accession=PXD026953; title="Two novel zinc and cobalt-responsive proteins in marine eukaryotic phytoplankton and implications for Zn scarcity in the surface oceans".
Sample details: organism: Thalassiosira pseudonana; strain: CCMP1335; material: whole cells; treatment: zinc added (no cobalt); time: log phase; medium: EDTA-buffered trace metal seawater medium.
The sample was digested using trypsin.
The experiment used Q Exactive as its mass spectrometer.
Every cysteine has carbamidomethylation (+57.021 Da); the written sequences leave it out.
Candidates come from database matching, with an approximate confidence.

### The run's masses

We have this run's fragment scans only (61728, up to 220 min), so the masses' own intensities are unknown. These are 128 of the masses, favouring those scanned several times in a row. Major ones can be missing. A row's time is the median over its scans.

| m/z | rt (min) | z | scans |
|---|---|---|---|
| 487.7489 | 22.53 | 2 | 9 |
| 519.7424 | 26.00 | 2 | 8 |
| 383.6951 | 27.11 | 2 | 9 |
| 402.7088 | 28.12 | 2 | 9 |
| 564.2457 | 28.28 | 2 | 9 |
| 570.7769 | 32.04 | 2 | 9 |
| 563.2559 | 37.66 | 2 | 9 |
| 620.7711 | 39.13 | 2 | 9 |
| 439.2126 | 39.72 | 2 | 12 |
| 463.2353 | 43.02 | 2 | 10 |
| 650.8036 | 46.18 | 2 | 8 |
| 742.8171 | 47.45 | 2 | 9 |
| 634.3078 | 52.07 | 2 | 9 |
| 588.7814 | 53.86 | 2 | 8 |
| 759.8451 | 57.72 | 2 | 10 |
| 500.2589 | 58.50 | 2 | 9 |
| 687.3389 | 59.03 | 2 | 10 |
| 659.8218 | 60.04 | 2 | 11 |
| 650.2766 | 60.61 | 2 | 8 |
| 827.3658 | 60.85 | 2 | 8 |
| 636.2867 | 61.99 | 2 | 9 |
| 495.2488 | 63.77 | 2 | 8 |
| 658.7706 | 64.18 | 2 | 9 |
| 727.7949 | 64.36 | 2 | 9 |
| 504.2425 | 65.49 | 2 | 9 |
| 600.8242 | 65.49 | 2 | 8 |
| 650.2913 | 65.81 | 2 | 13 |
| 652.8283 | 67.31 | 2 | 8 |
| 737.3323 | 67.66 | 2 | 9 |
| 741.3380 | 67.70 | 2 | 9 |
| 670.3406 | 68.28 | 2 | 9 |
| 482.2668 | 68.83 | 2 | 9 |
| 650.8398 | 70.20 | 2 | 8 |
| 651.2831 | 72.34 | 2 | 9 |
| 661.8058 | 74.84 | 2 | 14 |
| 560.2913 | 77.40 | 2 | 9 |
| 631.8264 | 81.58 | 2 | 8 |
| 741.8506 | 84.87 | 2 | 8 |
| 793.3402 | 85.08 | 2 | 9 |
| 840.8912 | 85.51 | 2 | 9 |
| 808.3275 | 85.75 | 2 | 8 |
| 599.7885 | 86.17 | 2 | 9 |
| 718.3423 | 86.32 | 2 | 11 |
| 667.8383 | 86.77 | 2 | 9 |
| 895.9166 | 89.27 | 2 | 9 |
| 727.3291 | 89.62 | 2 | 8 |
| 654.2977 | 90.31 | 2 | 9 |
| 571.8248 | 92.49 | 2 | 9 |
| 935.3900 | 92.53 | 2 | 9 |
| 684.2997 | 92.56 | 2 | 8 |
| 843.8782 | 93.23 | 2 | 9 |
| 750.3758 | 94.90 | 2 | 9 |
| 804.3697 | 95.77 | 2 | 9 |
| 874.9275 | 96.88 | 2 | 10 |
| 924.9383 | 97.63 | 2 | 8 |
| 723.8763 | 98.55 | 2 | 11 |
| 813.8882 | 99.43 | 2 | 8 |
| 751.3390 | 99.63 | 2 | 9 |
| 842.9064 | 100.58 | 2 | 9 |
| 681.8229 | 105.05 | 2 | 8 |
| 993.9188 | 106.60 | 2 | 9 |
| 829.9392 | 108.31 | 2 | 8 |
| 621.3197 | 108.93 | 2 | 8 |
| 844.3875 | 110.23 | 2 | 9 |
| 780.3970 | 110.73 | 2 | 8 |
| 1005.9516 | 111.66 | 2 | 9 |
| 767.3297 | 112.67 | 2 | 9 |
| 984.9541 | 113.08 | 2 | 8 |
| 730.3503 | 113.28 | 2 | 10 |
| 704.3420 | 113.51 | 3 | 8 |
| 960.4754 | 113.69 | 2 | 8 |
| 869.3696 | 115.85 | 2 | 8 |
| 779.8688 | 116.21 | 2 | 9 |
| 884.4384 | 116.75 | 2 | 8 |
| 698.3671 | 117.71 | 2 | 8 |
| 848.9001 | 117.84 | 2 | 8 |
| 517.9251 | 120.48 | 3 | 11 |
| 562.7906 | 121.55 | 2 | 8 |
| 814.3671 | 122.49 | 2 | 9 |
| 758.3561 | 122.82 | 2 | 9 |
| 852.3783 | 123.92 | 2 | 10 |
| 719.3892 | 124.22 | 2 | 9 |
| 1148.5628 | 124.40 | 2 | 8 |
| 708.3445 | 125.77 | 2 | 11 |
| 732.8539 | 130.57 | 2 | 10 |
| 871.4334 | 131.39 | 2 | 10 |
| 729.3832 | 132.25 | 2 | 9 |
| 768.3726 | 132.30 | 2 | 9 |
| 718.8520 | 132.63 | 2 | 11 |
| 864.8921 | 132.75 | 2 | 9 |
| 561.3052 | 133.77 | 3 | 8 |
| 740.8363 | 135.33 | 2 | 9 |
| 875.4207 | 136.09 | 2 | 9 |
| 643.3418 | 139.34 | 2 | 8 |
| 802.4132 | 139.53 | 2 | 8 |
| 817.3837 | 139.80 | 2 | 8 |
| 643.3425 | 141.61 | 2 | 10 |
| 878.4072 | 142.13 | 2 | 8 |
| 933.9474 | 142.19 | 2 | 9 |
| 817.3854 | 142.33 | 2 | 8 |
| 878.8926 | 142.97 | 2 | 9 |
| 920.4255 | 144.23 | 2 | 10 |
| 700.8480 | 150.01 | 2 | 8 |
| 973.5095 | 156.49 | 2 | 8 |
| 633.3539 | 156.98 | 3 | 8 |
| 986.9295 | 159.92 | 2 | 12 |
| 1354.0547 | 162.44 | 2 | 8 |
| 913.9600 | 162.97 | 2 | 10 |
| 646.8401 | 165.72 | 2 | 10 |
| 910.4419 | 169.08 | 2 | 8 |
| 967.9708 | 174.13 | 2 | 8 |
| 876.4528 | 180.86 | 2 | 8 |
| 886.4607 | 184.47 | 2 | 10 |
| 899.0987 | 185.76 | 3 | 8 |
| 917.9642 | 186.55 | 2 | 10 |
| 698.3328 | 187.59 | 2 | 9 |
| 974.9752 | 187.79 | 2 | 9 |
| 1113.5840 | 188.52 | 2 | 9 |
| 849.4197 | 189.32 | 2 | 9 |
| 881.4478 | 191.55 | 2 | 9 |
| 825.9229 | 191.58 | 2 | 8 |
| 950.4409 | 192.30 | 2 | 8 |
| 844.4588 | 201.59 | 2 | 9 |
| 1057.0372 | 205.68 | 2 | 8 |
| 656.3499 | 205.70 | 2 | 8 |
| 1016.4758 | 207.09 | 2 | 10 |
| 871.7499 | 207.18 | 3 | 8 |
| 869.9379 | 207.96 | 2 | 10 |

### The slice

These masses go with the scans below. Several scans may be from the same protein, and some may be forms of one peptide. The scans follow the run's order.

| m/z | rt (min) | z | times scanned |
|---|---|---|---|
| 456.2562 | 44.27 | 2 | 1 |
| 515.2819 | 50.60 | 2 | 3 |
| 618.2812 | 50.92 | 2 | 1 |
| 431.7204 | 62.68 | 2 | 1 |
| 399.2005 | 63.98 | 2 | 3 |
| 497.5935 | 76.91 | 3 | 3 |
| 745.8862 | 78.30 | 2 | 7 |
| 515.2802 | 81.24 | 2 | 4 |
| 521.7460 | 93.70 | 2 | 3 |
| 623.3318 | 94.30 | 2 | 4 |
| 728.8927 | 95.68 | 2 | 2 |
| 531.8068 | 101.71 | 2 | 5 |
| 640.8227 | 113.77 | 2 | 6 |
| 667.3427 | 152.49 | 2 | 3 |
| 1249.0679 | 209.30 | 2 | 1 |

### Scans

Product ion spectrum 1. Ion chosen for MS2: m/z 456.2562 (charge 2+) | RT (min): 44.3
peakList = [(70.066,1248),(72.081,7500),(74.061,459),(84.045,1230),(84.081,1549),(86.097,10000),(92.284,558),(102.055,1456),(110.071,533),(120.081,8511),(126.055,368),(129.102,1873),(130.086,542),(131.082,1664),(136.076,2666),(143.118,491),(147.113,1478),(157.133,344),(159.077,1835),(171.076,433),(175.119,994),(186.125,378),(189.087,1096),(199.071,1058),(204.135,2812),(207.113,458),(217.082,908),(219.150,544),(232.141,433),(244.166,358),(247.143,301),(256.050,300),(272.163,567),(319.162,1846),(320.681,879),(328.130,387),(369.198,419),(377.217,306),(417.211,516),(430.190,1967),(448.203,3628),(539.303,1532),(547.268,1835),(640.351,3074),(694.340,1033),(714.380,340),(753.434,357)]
Fragment assignments: 74.061 [immonium T], 86.097 [immonium L/I], 110.071 [immonium H], 131.082 [a2], 159.077 [b2], 175.119 [y1], 232.141 [y2], 244.166 [a3], 272.163 [b3], 320.681 [y6^2+], 369.198 [y3], 377.217 [y7^2+], 539.303 [y5], 640.351 [y6], 753.434 [y7]
Possible identities: {"SAITGIHGR": "near certain, 99%"}

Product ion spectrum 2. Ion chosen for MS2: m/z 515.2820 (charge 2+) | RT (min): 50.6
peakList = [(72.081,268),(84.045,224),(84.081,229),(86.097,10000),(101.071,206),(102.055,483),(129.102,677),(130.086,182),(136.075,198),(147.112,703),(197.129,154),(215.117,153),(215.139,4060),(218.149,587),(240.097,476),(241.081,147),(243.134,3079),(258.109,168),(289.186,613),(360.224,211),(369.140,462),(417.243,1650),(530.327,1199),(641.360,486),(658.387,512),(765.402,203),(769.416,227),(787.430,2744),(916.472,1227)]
Fragment assignments: 84.045 [immonium E-H2O], 84.081 [immonium K-NH3], 86.097 [immonium L/I], 101.071 [immonium Q], 102.055 [immonium E], 129.102 [y1-H2O], 130.086 [y1-NH3], 147.112 [y1], 215.139 [a2], 218.149 [y2], 240.097 [int EQ-H2O], 243.134 [b2], 258.109 [int EQ], 289.186 [y3], 360.224 [y4], 417.243 [y5], 530.327 [y6], 641.360 [y7-NH3], 658.387 [y7], 769.416 [y8-H2O], 787.430 [y8], 916.472 [y9]
Possible identities: {"IEEQLGAAAK": "near certain, 99%"}

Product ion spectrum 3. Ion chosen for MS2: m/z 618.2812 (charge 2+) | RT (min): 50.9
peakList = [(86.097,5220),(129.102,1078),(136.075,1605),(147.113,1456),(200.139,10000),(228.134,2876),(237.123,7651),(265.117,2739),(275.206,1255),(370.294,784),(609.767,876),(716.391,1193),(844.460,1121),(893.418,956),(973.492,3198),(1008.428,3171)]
Fragment assignments: 86.097 [immonium L/I], 129.102 [y1-H2O], 147.113 [y1], 200.139 [a2], 228.134 [b2], 275.206 [y2], 609.767 [p-NH3^2+], 893.418 [y7], 1008.428 [y8]
Possible identities: {"NIDLCDDDKK": "very likely, 90%"}

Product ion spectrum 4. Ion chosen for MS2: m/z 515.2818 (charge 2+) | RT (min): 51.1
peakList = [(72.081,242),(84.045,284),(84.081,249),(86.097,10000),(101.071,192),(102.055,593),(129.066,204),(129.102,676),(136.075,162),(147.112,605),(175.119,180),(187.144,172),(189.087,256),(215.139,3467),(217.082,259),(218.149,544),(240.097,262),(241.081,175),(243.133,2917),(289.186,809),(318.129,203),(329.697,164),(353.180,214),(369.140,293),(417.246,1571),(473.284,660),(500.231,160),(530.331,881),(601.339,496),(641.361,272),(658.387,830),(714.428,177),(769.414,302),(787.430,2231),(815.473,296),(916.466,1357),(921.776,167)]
The same precursor as scan 2. Recurring here: scan 2's y1, y2, y3, y5, y6, y7, y8 and y9.
Fragment assignments: 84.045 [immonium E-H2O], 84.081 [immonium K-NH3], 86.097 [immonium L/I], 101.071 [immonium Q], 102.055 [immonium E], 129.066 [int GA], 129.102 [y1-H2O], 147.112 [y1], 215.139 [a2], 218.149 [y2], 243.133 [b2], 289.186 [y3], 329.697 [y7^2+], 417.246 [y5], 500.231 [b4], 530.331 [y6], 641.361 [y7-NH3], 658.387 [y7], 769.414 [y8-H2O], 787.430 [y8], 916.466 [y9]
Possible identities: {"IEEQLGAAAK": "near certain, 99%"}
Likely also present: SETIQGGALR, 2+, precursor 516.28. Ions: 175.119 [y1], 217.082 [b2], 318.129 [b3], 473.284 [y5], 601.339 [y6], 714.428 [y7], 815.473 [y8]

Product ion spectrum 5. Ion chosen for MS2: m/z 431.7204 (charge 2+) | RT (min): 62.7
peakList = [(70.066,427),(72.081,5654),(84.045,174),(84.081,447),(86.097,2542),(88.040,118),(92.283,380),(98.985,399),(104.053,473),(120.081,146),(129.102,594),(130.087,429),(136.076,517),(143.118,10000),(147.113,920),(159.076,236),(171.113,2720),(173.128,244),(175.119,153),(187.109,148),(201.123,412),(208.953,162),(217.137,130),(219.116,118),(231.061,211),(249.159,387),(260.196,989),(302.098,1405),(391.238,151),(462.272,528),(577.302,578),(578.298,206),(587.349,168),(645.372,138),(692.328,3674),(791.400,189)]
Fragment assignments: 72.081 [immonium V], 84.081 [immonium K-NH3], 86.097 [immonium L/I], 88.040 [immonium D], 104.053 [immonium M], 129.102 [y1-H2O], 130.087 [y1-NH3], 143.118 [a2], 147.113 [y1], 171.113 [b2], 231.061 [int DD], 260.196 [y2], 302.098 [int DDA], 391.238 [y3], 462.272 [y4], 577.302 [y5], 692.328 [y6], 791.400 [y7]
Possible identities: {"AVDDAMLK": "near certain, 99%"}

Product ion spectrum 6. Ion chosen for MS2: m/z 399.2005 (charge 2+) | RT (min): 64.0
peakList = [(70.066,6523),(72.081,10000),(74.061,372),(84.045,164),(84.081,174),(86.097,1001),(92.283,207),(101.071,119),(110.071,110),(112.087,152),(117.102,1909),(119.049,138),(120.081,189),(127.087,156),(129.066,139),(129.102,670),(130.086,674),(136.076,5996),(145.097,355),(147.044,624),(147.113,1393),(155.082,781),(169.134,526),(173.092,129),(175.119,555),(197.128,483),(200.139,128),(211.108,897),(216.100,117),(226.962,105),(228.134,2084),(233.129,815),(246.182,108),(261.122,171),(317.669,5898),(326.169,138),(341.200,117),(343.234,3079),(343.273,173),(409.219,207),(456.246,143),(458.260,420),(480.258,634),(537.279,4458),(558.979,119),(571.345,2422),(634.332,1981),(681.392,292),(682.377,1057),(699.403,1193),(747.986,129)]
Fragment assignments: 70.066 [immonium P], 101.071 [int GA-CO], 112.087 [immonium R-NH3], 120.081 [immonium F], 127.087 [int PG-CO], 129.066 [int GA], 136.076 [immonium Y], 155.082 [int PG], 175.119 [y1], 216.100 [int GAS], 233.129 [a2], 261.122 [b2], 317.669 [y6^2+], 409.219 [y3], 480.258 [y4], 537.279 [y5], 634.332 [y6]
Possible identities: {"YPGASFR": "near certain, 99%"}

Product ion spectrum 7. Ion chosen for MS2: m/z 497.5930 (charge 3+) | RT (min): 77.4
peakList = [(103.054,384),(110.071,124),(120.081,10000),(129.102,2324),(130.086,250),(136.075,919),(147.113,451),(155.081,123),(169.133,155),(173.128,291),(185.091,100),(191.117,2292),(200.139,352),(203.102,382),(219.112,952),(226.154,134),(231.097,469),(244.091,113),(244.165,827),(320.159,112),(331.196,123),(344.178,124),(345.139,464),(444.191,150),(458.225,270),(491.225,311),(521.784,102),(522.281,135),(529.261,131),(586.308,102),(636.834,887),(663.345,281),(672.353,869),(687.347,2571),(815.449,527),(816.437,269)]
Fragment assignments: 120.081 [immonium F], 129.102 [y1-H2O], 130.086 [y1-NH3], 147.113 [y1], 185.091 [int SP], 191.117 [a2], 203.102 [int TE-CO], 219.112 [b2], 226.154 [y2-H2O], 231.097 [int TE], 244.091 [int EN], 244.165 [y2], 320.159 [b3], 331.196 [y3], 344.178 [y6^2+], 345.139 [int TEN], 444.191 [int PVCS], 458.225 [int TENL], 491.225 [y4], 521.784 [y9^2+], 586.308 [y10^2+], 636.834 [y11^2+], 663.345 [y12-H2O^2+], 672.353 [y12^2+], 687.347 [y6], 815.449 [y7]
Possible identities: {"FATENLKPVCSPK": "near certain, 99%"}

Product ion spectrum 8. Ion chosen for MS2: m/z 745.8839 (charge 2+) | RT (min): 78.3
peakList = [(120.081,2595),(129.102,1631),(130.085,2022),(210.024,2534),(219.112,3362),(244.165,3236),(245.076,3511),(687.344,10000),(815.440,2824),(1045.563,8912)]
Same neutral mass as scan 7, in a different charge state. Recurring here: that scan's b2, y2, y6 and y7.
Fragment assignments: 120.081 [immonium F], 129.102 [y1-H2O], 130.085 [y1-NH3], 219.112 [b2], 244.165 [y2], 687.344 [y6], 815.440 [y7]
Possible identities: {"FATENLKPVCSPK": "very likely, 90%"}

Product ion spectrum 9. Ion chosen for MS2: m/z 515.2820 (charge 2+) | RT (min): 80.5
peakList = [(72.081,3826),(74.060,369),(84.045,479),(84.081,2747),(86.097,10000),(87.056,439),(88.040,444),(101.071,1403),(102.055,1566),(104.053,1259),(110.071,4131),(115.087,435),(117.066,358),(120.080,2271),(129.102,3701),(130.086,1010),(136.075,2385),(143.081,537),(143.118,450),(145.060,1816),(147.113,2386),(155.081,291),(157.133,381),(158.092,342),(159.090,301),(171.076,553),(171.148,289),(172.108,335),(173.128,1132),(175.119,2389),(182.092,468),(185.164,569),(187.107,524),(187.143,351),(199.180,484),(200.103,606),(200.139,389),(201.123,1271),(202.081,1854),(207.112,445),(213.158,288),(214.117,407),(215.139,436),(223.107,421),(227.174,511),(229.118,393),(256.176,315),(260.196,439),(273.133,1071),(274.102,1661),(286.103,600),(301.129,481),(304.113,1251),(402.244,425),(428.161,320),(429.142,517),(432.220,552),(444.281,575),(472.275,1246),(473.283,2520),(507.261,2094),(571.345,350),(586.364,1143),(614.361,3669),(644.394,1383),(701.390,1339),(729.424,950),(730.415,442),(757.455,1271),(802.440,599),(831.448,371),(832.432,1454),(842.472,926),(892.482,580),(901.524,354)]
Fragment assignments: 72.081 [immonium V], 84.081 [immonium K-NH3], 86.097 [immonium L/I], 88.040 [immonium D], 117.066 [a2], 129.102 [y1-H2O], 130.086 [y1-NH3], 145.060 [b2], 147.113 [y1], 202.081 [b3], 260.196 [y2], 472.275 [y4], 571.345 [y5]
Possible identities: {"SGGASVVPDLK": "near certain, 99%"}

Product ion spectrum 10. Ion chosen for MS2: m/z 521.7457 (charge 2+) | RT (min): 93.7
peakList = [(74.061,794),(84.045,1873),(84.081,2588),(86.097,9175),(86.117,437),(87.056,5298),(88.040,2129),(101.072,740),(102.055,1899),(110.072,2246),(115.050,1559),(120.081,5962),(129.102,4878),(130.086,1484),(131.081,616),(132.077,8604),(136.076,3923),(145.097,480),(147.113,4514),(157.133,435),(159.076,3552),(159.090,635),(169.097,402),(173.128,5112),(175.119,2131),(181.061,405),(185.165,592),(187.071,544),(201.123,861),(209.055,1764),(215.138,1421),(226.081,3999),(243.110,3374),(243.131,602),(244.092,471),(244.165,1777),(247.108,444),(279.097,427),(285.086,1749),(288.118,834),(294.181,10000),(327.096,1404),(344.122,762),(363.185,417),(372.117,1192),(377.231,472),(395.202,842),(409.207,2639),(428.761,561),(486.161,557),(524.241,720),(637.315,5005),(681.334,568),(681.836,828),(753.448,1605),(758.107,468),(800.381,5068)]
Fragment assignments: 84.045 [immonium Q-NH3], 84.081 [immonium K-NH3], 86.097 [immonium L/I], 87.056 [a1], 88.040 [immonium D], 101.072 [immonium Q], 120.081 [immonium F], 129.102 [y1-H2O], 130.086 [y1-NH3], 136.076 [immonium Y], 147.113 [y1], 226.081 [b2-NH3], 243.110 [b2], 279.097 [int YD], 294.181 [y2], 409.207 [y3], 637.315 [y5], 800.381 [y6]
Possible identities: {"NQYDLDFK": "near certain, 99%"}

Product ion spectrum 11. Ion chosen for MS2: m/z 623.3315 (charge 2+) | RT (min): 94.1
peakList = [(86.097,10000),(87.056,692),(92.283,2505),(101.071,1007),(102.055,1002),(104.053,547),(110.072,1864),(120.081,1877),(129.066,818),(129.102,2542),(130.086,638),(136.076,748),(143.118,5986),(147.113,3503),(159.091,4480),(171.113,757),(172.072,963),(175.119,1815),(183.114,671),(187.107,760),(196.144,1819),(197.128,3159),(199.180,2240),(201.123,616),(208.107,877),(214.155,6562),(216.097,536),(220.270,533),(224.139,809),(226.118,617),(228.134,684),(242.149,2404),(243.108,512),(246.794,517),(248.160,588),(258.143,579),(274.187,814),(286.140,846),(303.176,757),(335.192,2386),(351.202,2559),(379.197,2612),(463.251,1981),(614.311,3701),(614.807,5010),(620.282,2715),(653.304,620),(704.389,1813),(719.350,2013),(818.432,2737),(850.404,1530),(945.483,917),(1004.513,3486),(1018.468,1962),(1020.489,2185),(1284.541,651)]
Fragment assignments: 86.097 [immonium L/I], 87.056 [immonium N], 101.071 [a1], 129.102 [y1-H2O], 130.086 [y1-NH3], 147.113 [y1], 159.091 [immonium W], 214.155 [a2], 216.097 [int QS], 224.139 [b2-H2O], 242.149 [b2], 243.108 [int NQ], 248.160 [y2], 335.192 [y3], 463.251 [y4], 653.304 [b5-NH3], 704.389 [y6], 818.432 [y7], 1004.513 [y8]
Possible identities: {"QIWNQIQSTK": "near certain, 99%"}

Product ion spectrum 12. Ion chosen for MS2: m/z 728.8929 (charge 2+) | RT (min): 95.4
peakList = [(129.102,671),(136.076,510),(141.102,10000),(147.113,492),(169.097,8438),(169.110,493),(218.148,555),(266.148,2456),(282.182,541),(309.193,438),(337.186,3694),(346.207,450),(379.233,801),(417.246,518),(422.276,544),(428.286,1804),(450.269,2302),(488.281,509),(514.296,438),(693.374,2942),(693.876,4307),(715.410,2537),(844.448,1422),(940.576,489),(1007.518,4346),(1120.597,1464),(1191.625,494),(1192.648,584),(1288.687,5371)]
Fragment assignments: 129.102 [y1-H2O], 136.076 [immonium Y], 141.102 [a2], 147.113 [y1], 169.097 [b2], 218.148 [y2], 266.148 [b3], 282.182 [int PAI], 309.193 [a4], 337.186 [b4], 346.207 [y4], 379.233 [int PPAI], 417.246 [y5], 422.276 [a5], 450.269 [b5], 488.281 [y6], 693.374 [y15^2+], 693.876 [y15^2+ iso1], 715.410 [y9], 844.448 [y10], 1007.518 [y11], 1120.597 [y12], 1191.625 [y13], 1288.687 [y14]
Possible identities: {"APPAIYEGAVAAGAAK": "near certain, 98%"}

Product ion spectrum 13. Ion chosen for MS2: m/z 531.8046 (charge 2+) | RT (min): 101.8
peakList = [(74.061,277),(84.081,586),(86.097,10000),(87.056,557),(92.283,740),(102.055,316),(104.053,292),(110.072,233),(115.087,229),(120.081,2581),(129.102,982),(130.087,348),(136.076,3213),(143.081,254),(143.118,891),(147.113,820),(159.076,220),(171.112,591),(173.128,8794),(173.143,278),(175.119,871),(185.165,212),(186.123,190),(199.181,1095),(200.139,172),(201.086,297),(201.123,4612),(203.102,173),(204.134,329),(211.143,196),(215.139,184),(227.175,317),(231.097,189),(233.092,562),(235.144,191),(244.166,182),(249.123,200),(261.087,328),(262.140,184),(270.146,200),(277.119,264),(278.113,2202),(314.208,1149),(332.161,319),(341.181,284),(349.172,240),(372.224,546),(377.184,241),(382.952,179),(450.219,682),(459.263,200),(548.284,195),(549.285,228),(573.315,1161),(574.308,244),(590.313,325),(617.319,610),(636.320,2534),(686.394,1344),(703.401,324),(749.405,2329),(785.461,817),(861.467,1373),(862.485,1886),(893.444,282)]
Fragment assignments: 74.061 [immonium T], 84.081 [immonium K-NH3], 86.097 [immonium L/I], 129.102 [y1-H2O], 130.087 [y1-NH3], 147.113 [y1], 173.128 [a2], 199.181 [int LI-CO], 201.123 [b2], 227.175 [int LI], 262.140 [y2], 314.208 [b3], 349.172 [y3], 450.219 [y4], 549.285 [y5], 636.320 [y6], 749.405 [y7], 862.485 [y8]
Possible identities: {"SLIISVTSDK": "near certain, 99%"}

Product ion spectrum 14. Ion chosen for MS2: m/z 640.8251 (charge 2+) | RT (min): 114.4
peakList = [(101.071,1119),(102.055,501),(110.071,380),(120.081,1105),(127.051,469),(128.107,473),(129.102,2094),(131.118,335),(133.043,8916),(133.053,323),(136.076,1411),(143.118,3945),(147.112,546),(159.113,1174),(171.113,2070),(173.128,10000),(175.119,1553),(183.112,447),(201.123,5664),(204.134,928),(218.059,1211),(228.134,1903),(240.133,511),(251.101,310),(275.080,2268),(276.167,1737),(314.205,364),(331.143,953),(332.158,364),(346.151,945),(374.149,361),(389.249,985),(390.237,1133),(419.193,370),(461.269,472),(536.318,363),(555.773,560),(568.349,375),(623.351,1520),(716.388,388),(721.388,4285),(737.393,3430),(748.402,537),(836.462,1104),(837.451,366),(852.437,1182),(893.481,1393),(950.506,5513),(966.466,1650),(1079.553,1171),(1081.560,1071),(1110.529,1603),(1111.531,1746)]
Fragment assignments: 120.081 [immonium F], 133.043 [immonium C(cam)], 143.118 [a2], 171.113 [b2], 175.119 [y1], 275.080 [int CGG], 276.167 [y2], 331.143 [b3], 374.149 [int CGGV], 389.249 [y3], 536.318 [y4], 555.773 [y10^2+], 623.351 [y5], 737.393 [y6], 836.462 [y7], 893.481 [y8], 950.506 [y9], 1110.529 [y10], 1111.531 [y10 iso1]
Possible identities: {"GLCGGVNSFITR": "near certain, 99%"}
Likely also present: TVLNMPYASVGK, 2+, precursor 640.34. Ions: 147.112 [y1], 201.123 [b2], 204.134 [y2], 314.205 [b3], 390.237 [y4], 461.269 [y5], 721.388 [y7], 966.466 [y9], 1079.553 [y10]

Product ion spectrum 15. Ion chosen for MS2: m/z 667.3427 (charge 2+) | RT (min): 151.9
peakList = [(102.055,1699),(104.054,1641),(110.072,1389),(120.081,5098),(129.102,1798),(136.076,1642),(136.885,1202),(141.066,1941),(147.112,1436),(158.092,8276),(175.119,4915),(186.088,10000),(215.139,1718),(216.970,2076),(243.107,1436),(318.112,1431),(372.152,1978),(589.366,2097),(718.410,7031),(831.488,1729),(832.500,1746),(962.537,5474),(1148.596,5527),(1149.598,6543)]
Fragment assignments: 102.055 [immonium E], 104.054 [immonium M], 158.092 [a2], 175.119 [y1], 186.088 [b2], 215.139 [int LT], 243.107 [b3], 318.112 [int GEM], 372.152 [b4], 589.366 [y5], 718.410 [y6], 831.488 [y7], 962.537 [y8], 1148.596 [y10], 1149.598 [y10 iso1]
Possible identities: {"NAGEMIESLTLR": "near certain, 99%"}

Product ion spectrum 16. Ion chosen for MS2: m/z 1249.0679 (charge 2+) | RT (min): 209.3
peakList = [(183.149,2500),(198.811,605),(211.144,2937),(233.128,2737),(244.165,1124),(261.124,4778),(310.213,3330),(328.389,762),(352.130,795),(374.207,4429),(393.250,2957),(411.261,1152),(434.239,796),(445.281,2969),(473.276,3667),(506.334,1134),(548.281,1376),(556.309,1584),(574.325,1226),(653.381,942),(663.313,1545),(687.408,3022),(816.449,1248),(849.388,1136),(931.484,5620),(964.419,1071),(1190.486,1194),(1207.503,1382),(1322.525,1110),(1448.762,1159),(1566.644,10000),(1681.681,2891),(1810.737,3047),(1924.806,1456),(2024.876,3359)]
Fragment assignments: 183.149 [int PI-CO], 211.144 [int PI], 233.128 [a2], 261.124 [b2], 310.213 [int PIV], 374.207 [b3], 411.261 [int PIVT], 434.239 [y3], 445.281 [a4], 473.276 [b4], 548.281 [y4], 556.309 [b5-H2O], 574.325 [b5], 663.313 [y5], 687.408 [b6], 816.449 [b7], 849.388 [y6], 931.484 [b8], 964.419 [y7], 1190.486 [y9-NH3], 1207.503 [y9], 1322.525 [y10], 1566.644 [y12], 1681.681 [y13], 1810.737 [y14], 2024.876 [y16]
Possible identities: {"YPIVTIEDPFDQDDWDNWTK": "near certain, 99%"}

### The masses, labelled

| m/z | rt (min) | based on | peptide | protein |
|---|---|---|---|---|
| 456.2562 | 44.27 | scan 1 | SAITGIHGR | ENO1 |
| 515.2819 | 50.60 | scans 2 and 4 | IEEQLGAAAK | ENO1 |
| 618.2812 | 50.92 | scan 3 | NIDLCDDDKK | Thioredoxin domain-containing protein (B8C4S9) |
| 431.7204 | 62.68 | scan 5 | AVDDAMLK | ENO1 |
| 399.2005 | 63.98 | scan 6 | YPGASFR | ENO1 |
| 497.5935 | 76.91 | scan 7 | FATENLKPVCSPK | Thioredoxin domain-containing protein (B8C4S9) |
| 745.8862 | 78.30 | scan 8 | FATENLKPVCSPK | Thioredoxin domain-containing protein (B8C4S9) |
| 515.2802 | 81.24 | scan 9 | SGGASVVPDLK | Formate/nitrite transporter family member (B8BXN4) |
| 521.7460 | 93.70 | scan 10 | NQYDLDFK | ENO1 |
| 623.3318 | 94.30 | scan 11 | QIWNQIQSTK | ATP synthase subunit gamma, mitochondrial (B8C1R6) |
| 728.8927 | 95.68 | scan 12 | APPAIYEGAVAAGAAK | Formate/nitrite transporter family member (B8BXN4) |
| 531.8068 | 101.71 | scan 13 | SLIISVTSDK | ATP synthase subunit gamma, mitochondrial (B8C1R6) |
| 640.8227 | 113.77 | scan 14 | GLCGGVNSFITR | ATP synthase subunit gamma, mitochondrial (B8C1R6) |
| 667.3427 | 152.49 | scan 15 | NAGEMIESLTLR | ATP synthase subunit gamma, mitochondrial (B8C1R6) |
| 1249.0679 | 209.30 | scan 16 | YPIVTIEDPFDQDDWDNWTK | ENO1 |

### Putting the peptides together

- Scans 1, 2, 4, 5, 6, 10 and 16: 6 peptides of phosphopyruvate hydratase (ENO1, B8BZT5, Thalassiosira pseudonana). These scans cover residues 2-10, 87-94, 255-262, 290-309 and 418-434 of its 440 residues.
- Scans 3, 7 and 8: 2 peptides of Thioredoxin domain-containing protein (THAPSDRAFT_28842, B8C4S9, Thalassiosira pseudonana). These scans cover residues 67-89 of its 169 residues.
- Scans 9 and 12: 2 peptides of Formate/nitrite transporter family member (THAPSDRAFT_3393, B8BXN4, Thalassiosira pseudonana). These scans cover residues 2-28 of its 271 residues.
- Scans 11, 13, 14 and 15: 4 peptides of ATP synthase subunit gamma, mitochondrial (THAPSDRAFT_5026, B8C1R6, Thalassiosira pseudonana). These scans cover residues 6-15, 71-92 and 246-257 of its 282 residues.